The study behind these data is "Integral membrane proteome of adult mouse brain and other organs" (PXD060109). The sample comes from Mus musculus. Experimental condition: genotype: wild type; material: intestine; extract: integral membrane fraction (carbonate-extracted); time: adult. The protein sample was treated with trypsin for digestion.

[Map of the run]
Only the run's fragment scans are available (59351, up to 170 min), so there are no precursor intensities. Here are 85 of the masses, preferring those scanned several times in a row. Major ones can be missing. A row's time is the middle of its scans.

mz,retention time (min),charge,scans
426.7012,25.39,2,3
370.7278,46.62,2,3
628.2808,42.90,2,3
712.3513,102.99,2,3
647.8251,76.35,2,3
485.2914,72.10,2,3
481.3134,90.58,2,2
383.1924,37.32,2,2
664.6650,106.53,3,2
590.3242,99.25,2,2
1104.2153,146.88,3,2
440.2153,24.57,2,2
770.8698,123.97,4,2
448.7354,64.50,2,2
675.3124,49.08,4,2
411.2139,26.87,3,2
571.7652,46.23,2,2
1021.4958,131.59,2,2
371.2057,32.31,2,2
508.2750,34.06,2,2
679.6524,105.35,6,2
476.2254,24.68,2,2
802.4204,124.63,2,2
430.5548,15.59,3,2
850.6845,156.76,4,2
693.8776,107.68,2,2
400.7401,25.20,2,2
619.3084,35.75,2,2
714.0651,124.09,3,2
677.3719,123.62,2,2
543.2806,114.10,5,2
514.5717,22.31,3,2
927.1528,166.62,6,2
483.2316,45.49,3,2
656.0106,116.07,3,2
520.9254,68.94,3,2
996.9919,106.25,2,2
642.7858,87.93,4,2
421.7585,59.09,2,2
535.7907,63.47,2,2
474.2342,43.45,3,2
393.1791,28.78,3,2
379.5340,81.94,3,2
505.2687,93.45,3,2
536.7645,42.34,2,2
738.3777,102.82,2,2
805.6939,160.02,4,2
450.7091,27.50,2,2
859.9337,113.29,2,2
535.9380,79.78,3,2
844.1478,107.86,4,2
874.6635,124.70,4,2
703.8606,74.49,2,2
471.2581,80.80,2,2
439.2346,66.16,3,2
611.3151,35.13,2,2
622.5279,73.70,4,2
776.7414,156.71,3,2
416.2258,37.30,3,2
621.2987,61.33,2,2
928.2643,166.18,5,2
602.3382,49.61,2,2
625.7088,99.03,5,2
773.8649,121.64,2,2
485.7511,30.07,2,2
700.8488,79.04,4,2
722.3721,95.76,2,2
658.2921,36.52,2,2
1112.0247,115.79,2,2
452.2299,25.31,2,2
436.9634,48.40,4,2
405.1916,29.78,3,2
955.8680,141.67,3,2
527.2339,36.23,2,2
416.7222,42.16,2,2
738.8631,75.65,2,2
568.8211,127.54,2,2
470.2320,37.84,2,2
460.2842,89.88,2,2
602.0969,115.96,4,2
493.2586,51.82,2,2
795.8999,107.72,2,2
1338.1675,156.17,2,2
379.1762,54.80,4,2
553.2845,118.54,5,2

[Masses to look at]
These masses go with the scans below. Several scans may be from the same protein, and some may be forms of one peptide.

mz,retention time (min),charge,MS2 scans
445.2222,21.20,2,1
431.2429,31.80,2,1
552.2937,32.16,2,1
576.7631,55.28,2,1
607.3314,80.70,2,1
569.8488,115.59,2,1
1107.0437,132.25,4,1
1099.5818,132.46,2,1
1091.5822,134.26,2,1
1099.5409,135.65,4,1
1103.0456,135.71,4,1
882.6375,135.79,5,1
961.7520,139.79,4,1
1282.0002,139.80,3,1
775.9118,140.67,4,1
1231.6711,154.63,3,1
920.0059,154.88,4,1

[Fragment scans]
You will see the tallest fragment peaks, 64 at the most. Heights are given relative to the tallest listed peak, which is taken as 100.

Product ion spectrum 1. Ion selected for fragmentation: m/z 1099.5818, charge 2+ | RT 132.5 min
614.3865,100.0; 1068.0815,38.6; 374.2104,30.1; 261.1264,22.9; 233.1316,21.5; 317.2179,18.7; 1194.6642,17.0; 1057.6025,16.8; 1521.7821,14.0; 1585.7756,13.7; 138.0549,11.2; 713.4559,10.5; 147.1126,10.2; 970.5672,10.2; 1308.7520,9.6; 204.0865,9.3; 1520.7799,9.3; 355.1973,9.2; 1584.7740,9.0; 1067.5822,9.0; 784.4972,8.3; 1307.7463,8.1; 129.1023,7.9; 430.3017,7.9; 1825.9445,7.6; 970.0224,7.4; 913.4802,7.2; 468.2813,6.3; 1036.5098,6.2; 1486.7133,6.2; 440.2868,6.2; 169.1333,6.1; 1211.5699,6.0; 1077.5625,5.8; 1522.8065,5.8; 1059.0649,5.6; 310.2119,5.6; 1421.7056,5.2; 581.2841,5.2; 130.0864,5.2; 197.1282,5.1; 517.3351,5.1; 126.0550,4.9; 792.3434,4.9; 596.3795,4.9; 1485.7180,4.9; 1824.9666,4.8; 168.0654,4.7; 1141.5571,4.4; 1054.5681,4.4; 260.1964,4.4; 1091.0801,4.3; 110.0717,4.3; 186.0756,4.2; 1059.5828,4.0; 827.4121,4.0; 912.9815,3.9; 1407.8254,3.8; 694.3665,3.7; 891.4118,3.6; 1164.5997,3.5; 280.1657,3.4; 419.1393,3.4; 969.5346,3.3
Peptide call: M(ox)LISSEDVLHSWAVPSLGLK
Estimated probability: 99%
Fragment matches: 147.11 is y(1)+, 260.20 is y(2)+, 317.22 is y(3)+, 430.30 is y(4)+, 517.34 is y(5)+, 614.39 is y(6)+, 713.46 is y(7)+, 784.50 is y(8)+, 970.57 is y(9)+, 1057.60 is y(10)+, 1194.66 is y(11)+, 1307.75 is y(12)+, 912.98 is y(17)++, 261.13 is b(2)+, 374.21 is b(3)+, 792.34 is b(7)+, 891.41 is b(8)+, 1141.56 is b(10)+, 1584.77 is b(14)+, 129.10 is y(1)-H2O+, 130.09 is y(1)-NH3+, 596.38 is y(6)-H2O+, 197.13 is b(2)-CH4SO+, 310.21 is b(3)-CH4SO+, 827.41 is b(8)-CH4SO+, 1077.56 is b(10)-CH4SO+, 1421.71 is b(13)-CH4SO+, 1520.78 is b(14)-CH4SO+, 233.13 is a(2)+, 1067.58 is prec-CH4SO++, 355.20 is internal AVPS, 419.14 is internal SSED, 468.28 is internal PSLGL, 110.07 is imm(H), 913.48 is y(17)++ isotope, 1308.75 is y(12)+ isotope, 1521.78 is b(14)-CH4SO+ isotope, 1585.78 is b(14)+ isotope

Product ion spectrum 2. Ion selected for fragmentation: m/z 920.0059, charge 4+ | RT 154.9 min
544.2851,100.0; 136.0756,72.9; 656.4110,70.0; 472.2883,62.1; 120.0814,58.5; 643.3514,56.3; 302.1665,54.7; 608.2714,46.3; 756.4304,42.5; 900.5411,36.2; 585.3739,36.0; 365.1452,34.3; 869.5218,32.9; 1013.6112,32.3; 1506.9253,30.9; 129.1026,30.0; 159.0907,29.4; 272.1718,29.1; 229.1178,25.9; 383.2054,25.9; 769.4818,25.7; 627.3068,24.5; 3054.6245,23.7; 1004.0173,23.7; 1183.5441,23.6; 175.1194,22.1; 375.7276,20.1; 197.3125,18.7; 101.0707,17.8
Peptide call: LTHTSTMDAQEVETIWTILPAVILIMIALPSLR
Estimated probability: 90%
Fragment matches: 175.12 is y(1)+, 472.29 is y(4)+, 585.37 is y(5)+, 656.41 is y(6)+, 900.54 is y(8)+, 1013.61 is y(9)+, 608.27 is b(11)++, 101.07 is imm(Q), 159.09 is imm(W)

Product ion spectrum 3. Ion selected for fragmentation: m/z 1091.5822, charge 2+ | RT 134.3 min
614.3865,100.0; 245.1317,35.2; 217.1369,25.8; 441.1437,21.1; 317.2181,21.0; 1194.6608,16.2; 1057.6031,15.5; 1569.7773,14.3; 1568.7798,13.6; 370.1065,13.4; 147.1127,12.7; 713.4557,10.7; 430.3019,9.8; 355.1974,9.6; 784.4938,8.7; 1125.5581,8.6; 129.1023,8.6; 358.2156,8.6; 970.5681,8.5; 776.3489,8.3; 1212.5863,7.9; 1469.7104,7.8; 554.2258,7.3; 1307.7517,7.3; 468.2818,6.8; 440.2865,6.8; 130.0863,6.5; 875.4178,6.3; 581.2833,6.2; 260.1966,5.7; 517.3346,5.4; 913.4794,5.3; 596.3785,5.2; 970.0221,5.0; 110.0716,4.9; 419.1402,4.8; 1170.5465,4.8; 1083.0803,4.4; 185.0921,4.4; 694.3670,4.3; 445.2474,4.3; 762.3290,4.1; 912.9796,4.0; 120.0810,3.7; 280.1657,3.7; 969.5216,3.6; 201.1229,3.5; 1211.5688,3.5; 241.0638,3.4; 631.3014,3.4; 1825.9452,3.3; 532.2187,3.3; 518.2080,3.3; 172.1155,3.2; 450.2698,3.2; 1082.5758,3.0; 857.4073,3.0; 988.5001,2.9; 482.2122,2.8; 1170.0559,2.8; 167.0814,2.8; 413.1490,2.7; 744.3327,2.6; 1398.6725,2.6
Compared with scan 1, this peptide measures about 16.00 Da lighter. Recurring here: that scan's y(6)+, y(7)+, y(8)+, y(9)+, y(10)+, y(11)+, y(12)+ and y(17)++. Moved by the same mass: scan 1's b(2)+ to 245.13, b(3)+ to 358.22, b(7)+ to 776.35, b(8)+ to 875.42, b(10)+ to 1125.56.
Peptide call: MLISSEDVLHSWAVPSLGLK
Estimated probability: 99%
Fragment matches: 147.11 is y(1)+, 260.20 is y(2)+, 317.22 is y(3)+, 430.30 is y(4)+, 517.33 is y(5)+, 614.39 is y(6)+, 713.46 is y(7)+, 784.49 is y(8)+, 970.57 is y(9)+, 1057.60 is y(10)+, 1194.66 is y(11)+, 1307.75 is y(12)+, 912.98 is y(17)++, 969.52 is y(18)++, 245.13 is b(2)+, 358.22 is b(3)+, 445.25 is b(4)+, 776.35 is b(7)+, 875.42 is b(8)+, 988.50 is b(9)+, 1125.56 is b(10)+, 1212.59 is b(11)+, 1398.67 is b(12)+, 1469.71 is b(13)+, 1568.78 is b(14)+, 129.10 is y(1)-H2O+, 130.09 is y(1)-NH3+, 596.38 is y(6)-H2O+, 857.41 is b(8)-H2O+, 217.14 is a(2)+, 1082.58 is prec-H2O++, 167.08 is internal PS-H2O, 185.09 is internal PS, 201.12 is internal IS, 355.20 is internal AVPS, 419.14 is internal SSED, 468.28 is internal PSLGL, 482.21 is internal HSWA, 110.07 is imm(H), 913.48 is y(17)++ isotope, 970.02 is y(18)++ isotope, 1083.08 is prec-H2O++ isotope, 1569.78 is b(14)+ isotope

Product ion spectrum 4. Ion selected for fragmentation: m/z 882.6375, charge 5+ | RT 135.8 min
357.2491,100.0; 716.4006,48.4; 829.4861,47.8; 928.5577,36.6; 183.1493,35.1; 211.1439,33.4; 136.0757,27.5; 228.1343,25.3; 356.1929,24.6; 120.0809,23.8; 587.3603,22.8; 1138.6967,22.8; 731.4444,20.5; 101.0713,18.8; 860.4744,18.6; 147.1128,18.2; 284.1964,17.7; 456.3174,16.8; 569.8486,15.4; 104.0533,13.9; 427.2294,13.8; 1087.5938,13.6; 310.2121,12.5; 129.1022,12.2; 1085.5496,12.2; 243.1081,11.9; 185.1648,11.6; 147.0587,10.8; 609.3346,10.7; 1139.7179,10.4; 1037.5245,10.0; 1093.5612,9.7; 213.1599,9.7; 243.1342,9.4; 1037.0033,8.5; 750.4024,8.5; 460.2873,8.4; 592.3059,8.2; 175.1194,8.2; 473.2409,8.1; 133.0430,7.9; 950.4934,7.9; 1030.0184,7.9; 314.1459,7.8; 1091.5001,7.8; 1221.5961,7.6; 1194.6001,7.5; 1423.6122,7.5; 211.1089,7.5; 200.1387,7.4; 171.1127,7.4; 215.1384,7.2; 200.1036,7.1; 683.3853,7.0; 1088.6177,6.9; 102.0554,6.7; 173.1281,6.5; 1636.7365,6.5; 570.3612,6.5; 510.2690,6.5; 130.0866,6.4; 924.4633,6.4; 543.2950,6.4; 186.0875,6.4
Peptide call: LNQATVTSNRPGLFYGQC(cam)SEIC(pam)GSNHSFMPIVLEMVPLK
Estimated probability: 35%
Fragment matches: 147.11 is y(1)+, 357.25 is y(3)+, 456.32 is y(4)+, 587.36 is y(5)+, 716.40 is y(6)+, 829.49 is y(7)+, 928.56 is y(8)+, 1138.70 is y(10)+, 569.85 is y(10)++, 1093.56 is y(19)++, 228.13 is b(2)+, 356.19 is b(3)+, 427.23 is b(4)+, 750.40 is b(14)++, 129.10 is y(1)-H2O+, 130.09 is y(1)-NH3+, 211.11 is b(2)-NH3+, 510.27 is b(5)-H2O+, 609.33 is b(6)-H2O+, 200.14 is a(2)+, 171.11 is internal GL, 183.15 is internal PI-CO, 185.16 is internal IV-CO, 186.09 is internal GQ, 200.10 is internal QA, 211.14 is internal PI, 213.16 is internal IV, 215.14 is internal EI-CO, 243.11 is internal NQ, 243.13 is internal EI, 310.21 is internal PIV, 314.15 is internal NQA, 473.24 is internal VLEM, 101.07 is imm(Q), 102.06 is imm(E), 104.05 is imm(M), 120.08 is imm(F), 133.04 is imm(C(cam)), 136.08 is imm(Y)

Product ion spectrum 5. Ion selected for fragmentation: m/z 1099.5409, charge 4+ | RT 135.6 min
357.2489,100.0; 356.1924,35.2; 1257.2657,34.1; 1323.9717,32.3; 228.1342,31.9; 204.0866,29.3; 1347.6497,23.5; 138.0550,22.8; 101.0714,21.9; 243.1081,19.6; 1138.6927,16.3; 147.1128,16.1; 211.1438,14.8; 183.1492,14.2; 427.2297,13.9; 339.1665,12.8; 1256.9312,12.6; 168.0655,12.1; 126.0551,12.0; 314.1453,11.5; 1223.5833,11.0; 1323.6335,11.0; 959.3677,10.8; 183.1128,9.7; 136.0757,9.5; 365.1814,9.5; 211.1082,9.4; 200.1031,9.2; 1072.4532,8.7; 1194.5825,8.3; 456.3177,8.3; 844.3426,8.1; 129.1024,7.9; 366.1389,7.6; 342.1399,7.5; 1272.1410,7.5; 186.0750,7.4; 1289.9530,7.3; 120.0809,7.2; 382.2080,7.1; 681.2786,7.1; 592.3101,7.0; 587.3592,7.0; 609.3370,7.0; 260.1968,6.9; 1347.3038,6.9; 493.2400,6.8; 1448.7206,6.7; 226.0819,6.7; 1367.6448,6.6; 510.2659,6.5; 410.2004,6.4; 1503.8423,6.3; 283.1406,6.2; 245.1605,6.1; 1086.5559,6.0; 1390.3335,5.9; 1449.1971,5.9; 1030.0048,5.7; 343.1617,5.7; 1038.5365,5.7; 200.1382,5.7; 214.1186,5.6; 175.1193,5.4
Peptide call: LNQATVTSNRPGLFYGQC(cam)SEIC(cam)GSNHSFMPIVLEMVPLK
Estimated probability: 90%
Fragment matches: 147.11 is y(1)+, 260.20 is y(2)+, 357.25 is y(3)+, 456.32 is y(4)+, 587.36 is y(5)+, 1138.69 is y(10)+, 1503.84 is y(13)+, 1030.00 is y(18)++, 1086.56 is y(19)++, 1194.58 is y(21)++, 1256.93 is y(33)+++, 1289.95 is y(34)+++, 1323.63 is y(35)+++, 1347.30 is y(36)+++, 228.13 is b(2)+, 356.19 is b(3)+, 427.23 is b(4)+, 129.10 is y(1)-H2O+, 211.11 is b(2)-NH3+, 339.17 is b(3)-NH3+, 410.20 is b(4)-NH3+, 510.27 is b(5)-H2O+, 609.34 is b(6)-H2O+, 200.14 is a(2)+, 183.15 is internal PI-CO, 200.10 is internal QA, 211.14 is internal PI, 243.11 is internal NQ, 314.15 is internal NQA, 101.07 is imm(Q), 120.08 is imm(F), 136.08 is imm(Y), 1257.27 is y(33)+++ isotope, 1323.97 is y(35)+++ isotope, 1347.65 is y(36)+++ isotope

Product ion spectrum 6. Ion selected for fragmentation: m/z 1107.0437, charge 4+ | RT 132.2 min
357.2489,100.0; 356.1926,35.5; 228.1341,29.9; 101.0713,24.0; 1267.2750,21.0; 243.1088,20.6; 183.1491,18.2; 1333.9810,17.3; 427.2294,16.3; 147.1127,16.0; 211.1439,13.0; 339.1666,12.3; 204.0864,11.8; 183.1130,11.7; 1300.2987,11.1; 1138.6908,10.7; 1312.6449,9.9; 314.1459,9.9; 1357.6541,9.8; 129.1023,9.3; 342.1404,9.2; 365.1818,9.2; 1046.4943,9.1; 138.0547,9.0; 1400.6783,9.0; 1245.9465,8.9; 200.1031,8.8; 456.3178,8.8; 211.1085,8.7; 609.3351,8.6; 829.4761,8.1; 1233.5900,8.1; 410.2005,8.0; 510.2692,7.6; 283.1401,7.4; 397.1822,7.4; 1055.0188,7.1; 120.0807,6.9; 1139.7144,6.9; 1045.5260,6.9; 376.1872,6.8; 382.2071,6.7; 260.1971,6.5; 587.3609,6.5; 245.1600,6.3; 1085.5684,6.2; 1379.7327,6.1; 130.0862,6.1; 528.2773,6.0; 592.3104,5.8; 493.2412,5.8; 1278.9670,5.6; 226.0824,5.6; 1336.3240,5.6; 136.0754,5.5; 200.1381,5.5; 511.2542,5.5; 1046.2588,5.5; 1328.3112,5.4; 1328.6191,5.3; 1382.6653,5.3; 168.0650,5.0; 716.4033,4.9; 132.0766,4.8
Peptide call: LNQATVTSNRP(ox)GLFYGQC(cam)SEIC(pam)GSNHSFMPIVLEMVPLK
Estimated probability: 20%
Next best: LNQATVTSNRPGLFYGQC(cam)SEIC(pam)GSNHSFM(ox)PIVLEMVPLK, probability 15%
Same sequence; the site is what is uncertain.
Fragment matches (top candidate): 147.11 is y(1)+, 260.20 is y(2)+, 357.25 is y(3)+, 456.32 is y(4)+, 587.36 is y(5)+, 716.40 is y(6)+, 1138.69 is y(10)+, 228.13 is b(2)+, 356.19 is b(3)+, 427.23 is b(4)+, 528.28 is b(5)+, 1085.57 is b(10)+, 129.10 is y(1)-H2O+, 130.09 is y(1)-NH3+, 211.11 is b(2)-NH3+, 339.17 is b(3)-NH3+, 410.20 is b(4)-NH3+, 510.27 is b(5)-H2O+, 511.25 is b(5)-NH3+, 609.34 is b(6)-H2O+, 200.14 is a(2)+, 183.15 is internal PI-CO, 200.10 is internal QA, 211.14 is internal PI, 243.11 is internal NQ, 314.15 is internal NQA, 101.07 is imm(Q), 120.08 is imm(F), 136.08 is imm(Y)

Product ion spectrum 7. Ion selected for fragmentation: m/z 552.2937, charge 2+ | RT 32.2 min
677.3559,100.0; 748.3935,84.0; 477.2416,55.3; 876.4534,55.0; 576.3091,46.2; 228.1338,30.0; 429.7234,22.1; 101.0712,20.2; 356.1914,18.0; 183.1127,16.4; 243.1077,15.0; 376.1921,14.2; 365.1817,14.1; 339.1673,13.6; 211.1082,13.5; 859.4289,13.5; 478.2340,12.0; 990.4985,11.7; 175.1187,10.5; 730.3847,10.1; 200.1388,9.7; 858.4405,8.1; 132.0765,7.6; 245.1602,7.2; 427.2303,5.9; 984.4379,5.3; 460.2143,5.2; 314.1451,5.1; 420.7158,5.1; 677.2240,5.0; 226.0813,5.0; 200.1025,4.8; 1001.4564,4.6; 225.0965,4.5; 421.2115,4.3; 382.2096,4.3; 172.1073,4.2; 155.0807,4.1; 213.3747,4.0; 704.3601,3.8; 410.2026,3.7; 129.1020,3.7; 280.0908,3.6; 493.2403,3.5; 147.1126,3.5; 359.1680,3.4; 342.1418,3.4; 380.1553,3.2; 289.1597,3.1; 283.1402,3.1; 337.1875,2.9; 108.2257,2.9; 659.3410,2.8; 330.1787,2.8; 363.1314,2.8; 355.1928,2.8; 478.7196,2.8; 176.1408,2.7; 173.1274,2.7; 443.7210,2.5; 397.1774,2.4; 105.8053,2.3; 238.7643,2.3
Relative to scan 5, this peptide measures about 3291.56 Da lighter. Recurring here: that scan's b(2)+, b(3)+ and b(4)+.
Peptide call: LNQATVTSNR
Estimated probability: 99%
Fragment matches: 175.12 is y(1)+, 289.16 is y(2)+, 376.19 is y(3)+, 477.24 is y(4)+, 576.31 is y(5)+, 677.36 is y(6)+, 748.39 is y(7)+, 876.45 is y(8)+, 990.50 is y(9)+, 228.13 is b(2)+, 356.19 is b(3)+, 427.23 is b(4)+, 359.17 is y(3)-NH3+, 460.21 is y(4)-NH3+, 659.34 is y(6)-H2O+, 330.18 is y(6)-H2O++, 730.38 is y(7)-H2O+, 858.44 is y(8)-H2O+, 859.43 is y(8)-NH3+, 429.72 is y(8)-H2O++, 211.11 is b(2)-NH3+, 339.17 is b(3)-NH3+, 410.20 is b(4)-NH3+, 200.14 is a(2)+, 172.11 is internal QA-CO, 200.10 is internal QA, 243.11 is internal NQ, 314.15 is internal NQA, 101.07 is imm(Q)

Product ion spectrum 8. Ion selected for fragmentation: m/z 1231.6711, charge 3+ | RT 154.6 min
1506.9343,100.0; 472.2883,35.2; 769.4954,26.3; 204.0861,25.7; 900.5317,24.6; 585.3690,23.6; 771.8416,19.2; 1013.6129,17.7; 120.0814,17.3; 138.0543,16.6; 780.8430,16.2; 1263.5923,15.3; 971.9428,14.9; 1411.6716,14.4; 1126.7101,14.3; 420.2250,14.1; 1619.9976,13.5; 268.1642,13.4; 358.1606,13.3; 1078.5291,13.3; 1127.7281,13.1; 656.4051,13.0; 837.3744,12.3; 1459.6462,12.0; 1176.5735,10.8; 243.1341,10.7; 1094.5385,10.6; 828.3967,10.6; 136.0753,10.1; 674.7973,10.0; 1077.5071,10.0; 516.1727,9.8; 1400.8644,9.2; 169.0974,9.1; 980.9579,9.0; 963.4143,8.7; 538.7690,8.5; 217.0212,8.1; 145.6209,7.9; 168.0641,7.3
Relative to scan 2, this peptide measures about 16.00 Da heavier. Recurring here: that scan's y(4)+, y(5)+, y(6)+, y(8)+ and y(9)+.
Peptide call: LTHTSTM(ox)DAQEVETIWTILPAVILIMIALPSLR
Estimated probability: 90%
Fragment matches: 472.29 is y(4)+, 585.37 is y(5)+, 656.41 is y(6)+, 769.50 is y(7)+, 900.53 is y(8)+, 1013.61 is y(9)+, 1126.71 is y(10)+, 1506.93 is y(14)+, 1620.00 is y(15)+, 1459.65 is b(13)+, 780.84 is b(14)++, 837.37 is b(15)++, 980.96 is b(17)++, 771.84 is b(14)-H2O++, 828.40 is b(15)-H2O++, 971.94 is b(17)-H2O++, 169.10 is internal PA, 268.16 is internal PAV, 358.16 is internal EVE

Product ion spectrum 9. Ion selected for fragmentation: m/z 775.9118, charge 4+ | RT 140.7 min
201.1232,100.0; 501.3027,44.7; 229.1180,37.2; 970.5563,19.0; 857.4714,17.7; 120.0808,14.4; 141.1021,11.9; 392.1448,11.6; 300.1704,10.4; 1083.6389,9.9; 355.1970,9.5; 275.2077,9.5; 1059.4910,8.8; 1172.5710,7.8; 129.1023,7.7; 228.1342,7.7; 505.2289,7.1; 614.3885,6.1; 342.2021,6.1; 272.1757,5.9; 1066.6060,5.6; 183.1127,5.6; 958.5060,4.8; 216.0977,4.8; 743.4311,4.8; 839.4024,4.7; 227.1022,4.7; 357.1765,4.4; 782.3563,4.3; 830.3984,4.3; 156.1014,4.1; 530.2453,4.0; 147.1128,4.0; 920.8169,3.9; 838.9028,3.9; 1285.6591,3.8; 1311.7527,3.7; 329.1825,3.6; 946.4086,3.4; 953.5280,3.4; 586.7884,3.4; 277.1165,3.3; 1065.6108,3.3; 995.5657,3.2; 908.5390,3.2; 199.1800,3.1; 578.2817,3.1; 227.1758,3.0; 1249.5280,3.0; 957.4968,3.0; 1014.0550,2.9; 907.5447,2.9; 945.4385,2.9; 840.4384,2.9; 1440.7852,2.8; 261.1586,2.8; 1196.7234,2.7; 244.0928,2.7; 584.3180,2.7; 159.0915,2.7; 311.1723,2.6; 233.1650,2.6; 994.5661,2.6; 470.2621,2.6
Peptide call: DILNTVADRC(cam)EILFEDLLLNEIPEKK
Estimated probability: 99%
Fragment matches: 147.11 is y(1)+, 275.21 is y(2)+, 501.30 is y(4)+, 614.39 is y(5)+, 743.43 is y(6)+, 857.47 is y(7)+, 970.56 is y(8)+, 1083.64 is y(9)+, 1196.72 is y(10)+, 1311.75 is y(11)+, 1440.79 is y(12)+, 229.12 is b(2)+, 342.20 is b(3)+, 129.10 is y(1)-H2O+, 840.44 is y(7)-NH3+, 953.53 is y(8)-NH3+, 1066.61 is y(9)-NH3+, 201.12 is a(2)+, 199.18 is internal IL-CO, 216.10 is internal NT, 227.10 is internal PE, 227.18 is internal IL, 228.13 is internal LN, 233.17 is internal LF-CO, 244.09 is internal NE, 261.16 is internal LF, 277.12 is internal FE, 311.17 is internal LNT-H2O, 329.18 is internal LNT, 355.20 is internal PEK, 357.18 is internal LNE, 392.14 is internal FED, 470.26 is internal LLNE, 505.23 is internal LFED, 120.08 is imm(F)

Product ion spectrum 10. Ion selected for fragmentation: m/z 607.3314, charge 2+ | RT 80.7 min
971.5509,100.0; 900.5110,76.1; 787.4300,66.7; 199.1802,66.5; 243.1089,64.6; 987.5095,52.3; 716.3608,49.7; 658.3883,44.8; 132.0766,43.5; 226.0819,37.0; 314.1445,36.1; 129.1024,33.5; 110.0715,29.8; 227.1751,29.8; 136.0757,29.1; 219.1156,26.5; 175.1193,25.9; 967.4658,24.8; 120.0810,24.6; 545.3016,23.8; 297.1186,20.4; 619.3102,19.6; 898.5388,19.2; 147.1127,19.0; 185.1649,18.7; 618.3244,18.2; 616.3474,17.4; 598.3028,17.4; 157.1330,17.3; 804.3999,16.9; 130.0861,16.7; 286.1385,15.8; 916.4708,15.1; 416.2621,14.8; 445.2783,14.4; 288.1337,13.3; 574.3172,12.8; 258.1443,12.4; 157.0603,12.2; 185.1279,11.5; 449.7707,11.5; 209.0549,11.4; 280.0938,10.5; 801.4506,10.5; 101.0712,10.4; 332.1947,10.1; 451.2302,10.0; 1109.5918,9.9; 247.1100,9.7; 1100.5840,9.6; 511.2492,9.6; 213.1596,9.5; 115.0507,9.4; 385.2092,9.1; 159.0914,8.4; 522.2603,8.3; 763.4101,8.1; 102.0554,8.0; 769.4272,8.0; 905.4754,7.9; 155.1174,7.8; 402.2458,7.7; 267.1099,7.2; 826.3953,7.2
Peptide call: NQALELEQLR
Estimated probability: 99%
Fragment matches: 175.12 is y(1)+, 416.26 is y(3)+, 545.30 is y(4)+, 658.39 is y(5)+, 787.43 is y(6)+, 900.51 is y(7)+, 971.55 is y(8)+, 243.11 is b(2)+, 314.14 is b(3)+, 769.43 is y(6)-H2O+, 385.21 is y(6)-H2O++, 226.08 is b(2)-NH3+, 297.12 is b(3)-NH3+, 101.07 is imm(Q), 102.06 is imm(E)

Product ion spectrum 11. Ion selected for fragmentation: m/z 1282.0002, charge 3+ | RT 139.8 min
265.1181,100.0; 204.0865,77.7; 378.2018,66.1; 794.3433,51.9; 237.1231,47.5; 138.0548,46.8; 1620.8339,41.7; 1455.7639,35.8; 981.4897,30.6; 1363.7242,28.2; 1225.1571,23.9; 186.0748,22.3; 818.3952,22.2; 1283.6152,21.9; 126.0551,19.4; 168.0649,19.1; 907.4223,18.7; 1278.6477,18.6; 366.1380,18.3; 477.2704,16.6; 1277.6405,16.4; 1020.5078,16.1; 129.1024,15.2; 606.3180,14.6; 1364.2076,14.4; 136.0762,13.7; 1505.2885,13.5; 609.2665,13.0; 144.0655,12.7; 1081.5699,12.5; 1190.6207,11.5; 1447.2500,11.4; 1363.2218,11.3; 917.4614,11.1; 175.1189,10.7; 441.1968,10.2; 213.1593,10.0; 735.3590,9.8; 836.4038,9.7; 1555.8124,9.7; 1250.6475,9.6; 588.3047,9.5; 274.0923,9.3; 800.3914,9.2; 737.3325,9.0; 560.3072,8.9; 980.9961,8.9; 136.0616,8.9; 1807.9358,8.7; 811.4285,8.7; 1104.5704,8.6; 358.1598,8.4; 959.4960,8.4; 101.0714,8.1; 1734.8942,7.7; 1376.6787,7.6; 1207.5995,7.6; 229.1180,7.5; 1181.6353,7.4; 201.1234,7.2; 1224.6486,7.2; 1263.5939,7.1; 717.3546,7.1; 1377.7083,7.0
Peptide call: TYIVEETVGQYLSSINLQGKPFVSGLLIGQC(cam)SSQK
Estimated probability: 90%
Fragment matches: 609.27 is y(5)+, 737.33 is y(6)+, 794.34 is y(7)+, 907.42 is y(8)+, 1020.51 is y(9)+, 1190.62 is y(11)+, 1277.64 is y(12)+, 1620.83 is y(15)+, 1224.65 is y(23)++, 265.12 is b(2)+, 378.20 is b(3)+, 477.27 is b(4)+, 606.32 is b(5)+, 735.36 is b(6)+, 836.40 is b(7)+, 1283.62 is b(11)+, 129.10 is y(1)-H2O+, 588.30 is b(5)-H2O+, 717.35 is b(6)-H2O+, 818.40 is b(7)-H2O+, 917.46 is b(8)-H2O+, 237.12 is a(2)+, 201.12 is internal TV, 213.16 is internal IV, 229.12 is internal VE, 358.16 is internal VEE, 101.07 is imm(Q), 136.08 is imm(Y), 1278.65 is y(12)+ isotope

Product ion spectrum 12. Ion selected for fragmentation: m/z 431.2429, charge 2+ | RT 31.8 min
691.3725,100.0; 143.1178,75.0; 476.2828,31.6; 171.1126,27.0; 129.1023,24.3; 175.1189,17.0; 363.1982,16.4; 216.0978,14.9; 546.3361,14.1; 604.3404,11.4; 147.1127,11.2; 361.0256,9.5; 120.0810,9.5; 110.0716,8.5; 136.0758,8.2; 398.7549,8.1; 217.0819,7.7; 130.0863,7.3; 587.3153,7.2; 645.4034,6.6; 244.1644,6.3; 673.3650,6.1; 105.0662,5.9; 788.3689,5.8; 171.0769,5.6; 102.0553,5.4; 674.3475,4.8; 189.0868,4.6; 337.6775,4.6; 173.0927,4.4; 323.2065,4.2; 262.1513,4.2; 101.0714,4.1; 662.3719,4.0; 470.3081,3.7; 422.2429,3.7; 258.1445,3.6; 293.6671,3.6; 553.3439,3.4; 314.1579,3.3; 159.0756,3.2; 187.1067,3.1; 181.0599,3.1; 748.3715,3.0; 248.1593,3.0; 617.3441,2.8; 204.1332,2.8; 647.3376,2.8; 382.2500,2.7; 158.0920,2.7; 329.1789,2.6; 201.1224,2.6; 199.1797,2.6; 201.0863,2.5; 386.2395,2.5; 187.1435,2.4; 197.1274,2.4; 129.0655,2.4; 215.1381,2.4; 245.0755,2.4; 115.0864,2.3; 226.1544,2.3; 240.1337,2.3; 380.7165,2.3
Peptide call: AVSQLTSR
Estimated probability: 99%
Fragment matches: 175.12 is y(1)+, 262.15 is y(2)+, 363.20 is y(3)+, 476.28 is y(4)+, 604.34 is y(5)+, 691.37 is y(6)+, 171.11 is b(2)+, 258.14 is b(3)+, 158.09 is y(1)-NH3+, 587.32 is y(5)-NH3+, 293.67 is y(5)-H2O++, 673.37 is y(6)-H2O+, 674.35 is y(6)-NH3+, 337.68 is y(6)-NH3++, 240.13 is b(3)-H2O+, 143.12 is a(2)+, 171.08 is internal TS-H2O, 187.11 is internal VS, 187.14 is internal LT-CO, 189.09 is internal TS, 197.13 is internal LT-H2O, 215.14 is internal LT, 216.10 is internal SQ, 329.18 is internal SQL, 101.07 is imm(Q)

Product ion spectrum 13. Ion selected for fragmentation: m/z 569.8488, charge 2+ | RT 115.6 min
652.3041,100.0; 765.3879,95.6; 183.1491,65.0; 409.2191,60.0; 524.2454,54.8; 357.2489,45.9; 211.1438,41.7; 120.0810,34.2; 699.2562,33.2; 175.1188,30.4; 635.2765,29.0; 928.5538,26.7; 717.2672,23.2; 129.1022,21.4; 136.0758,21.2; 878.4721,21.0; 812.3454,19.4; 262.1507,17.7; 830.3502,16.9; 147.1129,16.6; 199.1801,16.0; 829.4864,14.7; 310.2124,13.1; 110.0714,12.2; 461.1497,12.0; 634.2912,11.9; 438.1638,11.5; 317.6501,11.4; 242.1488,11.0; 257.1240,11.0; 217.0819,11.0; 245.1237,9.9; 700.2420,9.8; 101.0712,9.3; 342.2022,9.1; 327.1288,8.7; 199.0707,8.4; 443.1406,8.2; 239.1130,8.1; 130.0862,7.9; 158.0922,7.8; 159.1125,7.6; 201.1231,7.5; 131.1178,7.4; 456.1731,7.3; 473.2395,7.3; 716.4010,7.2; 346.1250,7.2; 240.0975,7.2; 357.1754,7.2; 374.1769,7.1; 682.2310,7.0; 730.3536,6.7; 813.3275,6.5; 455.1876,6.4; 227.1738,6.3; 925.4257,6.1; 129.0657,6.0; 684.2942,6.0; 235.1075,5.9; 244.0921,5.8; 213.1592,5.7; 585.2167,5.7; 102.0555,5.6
Peptide call: PIVLEMVPLK
Estimated probability: 99%
Fragment matches: 147.11 is y(1)+, 357.25 is y(3)+, 716.40 is y(6)+, 829.49 is y(7)+, 928.55 is y(8)+, 211.14 is b(2)+, 310.21 is b(3)+, 129.10 is y(1)-H2O+, 130.09 is y(1)-NH3+, 183.15 is a(2)+, 342.20 is internal VLE, 374.18 is internal LEM, 473.24 is internal VLEM, 102.06 is imm(E)

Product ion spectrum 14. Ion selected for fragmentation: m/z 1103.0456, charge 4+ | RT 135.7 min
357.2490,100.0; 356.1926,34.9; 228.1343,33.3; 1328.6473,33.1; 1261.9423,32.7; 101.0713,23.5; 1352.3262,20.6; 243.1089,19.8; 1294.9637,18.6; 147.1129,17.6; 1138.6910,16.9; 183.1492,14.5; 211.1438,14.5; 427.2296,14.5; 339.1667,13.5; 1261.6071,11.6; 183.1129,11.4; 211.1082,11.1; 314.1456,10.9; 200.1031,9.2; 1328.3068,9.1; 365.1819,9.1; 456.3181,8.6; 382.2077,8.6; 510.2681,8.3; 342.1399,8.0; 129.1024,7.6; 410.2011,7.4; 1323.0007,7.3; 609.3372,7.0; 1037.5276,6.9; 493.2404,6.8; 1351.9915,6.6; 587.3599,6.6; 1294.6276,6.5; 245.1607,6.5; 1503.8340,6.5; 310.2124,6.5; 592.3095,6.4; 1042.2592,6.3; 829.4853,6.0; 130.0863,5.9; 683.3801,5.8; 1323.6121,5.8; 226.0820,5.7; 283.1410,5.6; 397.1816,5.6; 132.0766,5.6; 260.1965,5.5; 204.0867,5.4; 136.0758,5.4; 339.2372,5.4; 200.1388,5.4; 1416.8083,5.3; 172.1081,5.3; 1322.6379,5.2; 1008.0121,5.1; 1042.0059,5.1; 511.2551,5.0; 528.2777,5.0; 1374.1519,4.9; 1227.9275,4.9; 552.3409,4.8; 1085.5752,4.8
Peptide call: LNQATVTSNRPGLFYGQC(pam)SEIC(cam)GSNHSFMPIVLEMVPLK
Estimated probability: 30%
Fragment matches: 147.11 is y(1)+, 260.20 is y(2)+, 357.25 is y(3)+, 456.32 is y(4)+, 587.36 is y(5)+, 829.49 is y(7)+, 1138.69 is y(10)+, 1416.81 is y(12)+, 1503.83 is y(13)+, 1374.15 is y(24)++, 1227.93 is y(32)+++, 1261.61 is y(33)+++, 1294.63 is y(34)+++, 1328.31 is y(35)+++, 1351.99 is y(36)+++, 228.13 is b(2)+, 356.19 is b(3)+, 427.23 is b(4)+, 528.28 is b(5)+, 1085.58 is b(10)+, 129.10 is y(1)-H2O+, 130.09 is y(1)-NH3+, 339.24 is y(3)-H2O+, 211.11 is b(2)-NH3+, 339.17 is b(3)-NH3+, 410.20 is b(4)-NH3+, 510.27 is b(5)-H2O+, 511.26 is b(5)-NH3+, 609.34 is b(6)-H2O+, 200.14 is a(2)+, 172.11 is internal QA-CO, 183.15 is internal PI-CO, 200.10 is internal QA, 211.14 is internal PI, 243.11 is internal NQ, 310.21 is internal PIV, 314.15 is internal NQA, 552.34 is internal PIVLE, 683.38 is internal PIVLEM, 101.07 is imm(Q), 136.08 is imm(Y), 1261.94 is y(33)+++ isotope, 1294.96 is y(34)+++ isotope, 1328.65 is y(35)+++ isotope, 1352.33 is y(36)+++ isotope

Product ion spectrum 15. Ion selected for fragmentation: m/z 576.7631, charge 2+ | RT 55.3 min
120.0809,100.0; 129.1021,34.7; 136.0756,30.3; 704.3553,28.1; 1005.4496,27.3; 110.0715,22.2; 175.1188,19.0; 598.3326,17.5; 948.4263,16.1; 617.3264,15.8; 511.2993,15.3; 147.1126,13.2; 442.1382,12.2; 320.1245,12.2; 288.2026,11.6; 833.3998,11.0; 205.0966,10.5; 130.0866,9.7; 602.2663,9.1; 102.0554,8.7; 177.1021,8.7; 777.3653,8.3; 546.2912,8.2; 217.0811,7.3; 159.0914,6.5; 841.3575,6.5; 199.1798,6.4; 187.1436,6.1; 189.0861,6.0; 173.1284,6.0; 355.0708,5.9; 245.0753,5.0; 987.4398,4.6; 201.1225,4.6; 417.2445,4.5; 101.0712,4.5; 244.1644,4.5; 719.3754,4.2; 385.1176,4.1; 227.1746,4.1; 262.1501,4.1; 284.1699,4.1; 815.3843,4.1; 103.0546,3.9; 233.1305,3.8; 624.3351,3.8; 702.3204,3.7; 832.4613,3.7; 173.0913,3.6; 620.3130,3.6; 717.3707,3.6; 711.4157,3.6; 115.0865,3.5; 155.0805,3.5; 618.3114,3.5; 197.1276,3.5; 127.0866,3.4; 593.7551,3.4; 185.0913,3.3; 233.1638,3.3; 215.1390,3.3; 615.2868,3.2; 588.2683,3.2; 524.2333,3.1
Peptide call: FGDESAEEIR
Estimated probability: 99%
Fragment matches: 175.12 is y(1)+, 288.20 is y(2)+, 417.24 is y(3)+, 546.29 is y(4)+, 617.33 is y(5)+, 704.36 is y(6)+, 833.40 is y(7)+, 948.43 is y(8)+, 1005.45 is y(9)+, 205.10 is b(2)+, 320.12 is b(3)+, 815.38 is y(7)-H2O+, 987.44 is y(9)-H2O+, 177.10 is a(2)+, 189.09 is internal ES-CO, 217.08 is internal ES, 245.08 is internal DE, 102.06 is imm(E), 120.08 is imm(F)

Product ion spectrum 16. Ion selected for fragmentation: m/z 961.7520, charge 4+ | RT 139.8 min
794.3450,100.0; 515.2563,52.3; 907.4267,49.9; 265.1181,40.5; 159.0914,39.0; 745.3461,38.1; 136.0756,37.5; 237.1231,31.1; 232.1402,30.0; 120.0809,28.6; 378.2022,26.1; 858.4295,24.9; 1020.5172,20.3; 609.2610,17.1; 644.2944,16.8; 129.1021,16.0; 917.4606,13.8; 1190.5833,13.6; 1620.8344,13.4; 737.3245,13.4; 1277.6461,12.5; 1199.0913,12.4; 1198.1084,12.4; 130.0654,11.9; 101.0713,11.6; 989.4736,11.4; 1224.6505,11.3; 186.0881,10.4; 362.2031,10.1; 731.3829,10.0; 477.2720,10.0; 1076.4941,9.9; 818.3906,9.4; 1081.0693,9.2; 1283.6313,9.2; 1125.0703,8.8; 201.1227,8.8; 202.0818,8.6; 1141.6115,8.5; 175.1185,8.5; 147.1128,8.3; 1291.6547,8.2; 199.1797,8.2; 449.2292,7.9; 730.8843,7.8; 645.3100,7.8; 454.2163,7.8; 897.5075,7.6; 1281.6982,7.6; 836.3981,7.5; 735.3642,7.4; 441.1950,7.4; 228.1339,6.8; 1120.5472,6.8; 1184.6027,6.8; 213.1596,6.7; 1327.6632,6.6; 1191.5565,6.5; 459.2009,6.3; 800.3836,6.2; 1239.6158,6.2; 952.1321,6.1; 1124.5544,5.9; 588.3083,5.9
The same neutral mass as scan 11, in a different charge state and at about the same time. The peaks in common include scan 11's y(5)+, y(6)+, y(7)+, y(8)+, y(9)+, y(12)+, y(15)+ and y(23)++.
Peptide call: TYIVEETVGQYLSSINLQGKPFVSGLLIGQC(cam)SSQK
Estimated probability: 99%
Fragment matches: 147.11 is y(1)+, 362.20 is y(3)+, 449.23 is y(4)+, 609.26 is y(5)+, 737.32 is y(6)+, 794.35 is y(7)+, 907.43 is y(8)+, 454.22 is y(8)++, 1020.52 is y(9)+, 1277.65 is y(12)+, 1620.83 is y(15)+, 1081.07 is y(20)++, 1224.65 is y(23)++, 265.12 is b(2)+, 378.20 is b(3)+, 477.27 is b(4)+, 735.36 is b(6)+, 836.40 is b(7)+, 1120.55 is b(10)+, 1283.63 is b(11)+, 1327.66 is b(24)++, 129.10 is y(1)-H2O+, 588.31 is b(5)-H2O+, 818.39 is b(7)-H2O+, 917.46 is b(8)-H2O+, 237.12 is a(2)+, 186.09 is internal GQ, 201.12 is internal TV, 213.16 is internal IV, 228.13 is internal IN, 459.20 is internal IGQC(cam), 101.07 is imm(Q), 120.08 is imm(F), 136.08 is imm(Y)

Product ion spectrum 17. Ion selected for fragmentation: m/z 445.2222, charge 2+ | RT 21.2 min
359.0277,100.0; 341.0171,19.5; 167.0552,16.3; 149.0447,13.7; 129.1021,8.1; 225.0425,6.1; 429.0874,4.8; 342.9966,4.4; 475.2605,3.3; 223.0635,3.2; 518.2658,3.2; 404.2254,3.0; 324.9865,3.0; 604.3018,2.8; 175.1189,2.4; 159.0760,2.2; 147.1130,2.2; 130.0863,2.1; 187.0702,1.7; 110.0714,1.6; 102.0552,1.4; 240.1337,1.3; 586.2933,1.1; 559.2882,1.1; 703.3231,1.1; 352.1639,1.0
Peptide call: EGVEAGTAR
Estimated probability: 90%
Fragment matches: 175.12 is y(1)+, 404.23 is y(4)+, 475.26 is y(5)+, 604.30 is y(6)+, 187.07 is b(2)+, 586.29 is y(6)-H2O+, 102.06 is a(1)+, 159.08 is a(2)+

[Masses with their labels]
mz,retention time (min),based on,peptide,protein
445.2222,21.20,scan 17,EGVEAGTAR,Synm
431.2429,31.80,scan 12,AVSQLTSR,Tmem106a
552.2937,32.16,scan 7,LNQATVTSNR,Mtco2
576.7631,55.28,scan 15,FGDESAEEIR,Odr4
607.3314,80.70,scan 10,NQALELEQLR,Synm
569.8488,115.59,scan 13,PIVLEMVPLK,Mtco2
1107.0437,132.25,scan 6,LNQATVTSNRP(ox)GLFYGQC(cam)SEIC(pam)GSNHSFMPIVLEMVPLK (only a guess),"Mtco2, if the peptide is right"
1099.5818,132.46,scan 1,M(ox)LISSEDVLHSWAVPSLGLK,Mtco2
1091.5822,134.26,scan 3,MLISSEDVLHSWAVPSLGLK,Mtco2
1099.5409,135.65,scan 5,LNQATVTSNRPGLFYGQC(cam)SEIC(cam)GSNHSFMPIVLEMVPLK,Mtco2
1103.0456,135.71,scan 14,LNQATVTSNRPGLFYGQC(pam)SEIC(cam)GSNHSFMPIVLEMVPLK (only a guess),"Mtco2, if the peptide is right"
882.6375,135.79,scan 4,LNQATVTSNRPGLFYGQC(cam)SEIC(pam)GSNHSFMPIVLEMVPLK (only a guess),"Mtco2, if the peptide is right"
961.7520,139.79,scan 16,TYIVEETVGQYLSSINLQGKPFVSGLLIGQC(cam)SSQK,Odr4
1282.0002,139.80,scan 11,TYIVEETVGQYLSSINLQGKPFVSGLLIGQC(cam)SSQK,Odr4
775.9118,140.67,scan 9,DILNTVADRC(cam)EILFEDLLLNEIPEKK,Odr4
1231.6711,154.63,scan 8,LTHTSTM(ox)DAQEVETIWTILPAVILIMIALPSLR,Mtco2
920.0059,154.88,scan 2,LTHTSTMDAQEVETIWTILPAVILIMIALPSLR,Mtco2

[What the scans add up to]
- Scans 1, 2, 3, 5, 7, 8 and 13: 5 peptides of Cytochrome c oxidase subunit 2 (Mtco2, P00405). These scans cover residues 50-82, 152-171 and 179-217 of its 227 residues. Scans 4, 6 and 14 may belong here too.
- Scans 9, 11, 15 and 16: 3 peptides of Protein odr-4 homolog (Odr4, Q4PJX1). These scans cover residues 4-38, 307-332 and 356-365 of its 447 residues.
- Scans 10 and 17: 2 peptides of Synemin (Synm, Q70IV5). These scans cover residues 98-106 and 239-248 of its 1561 residues.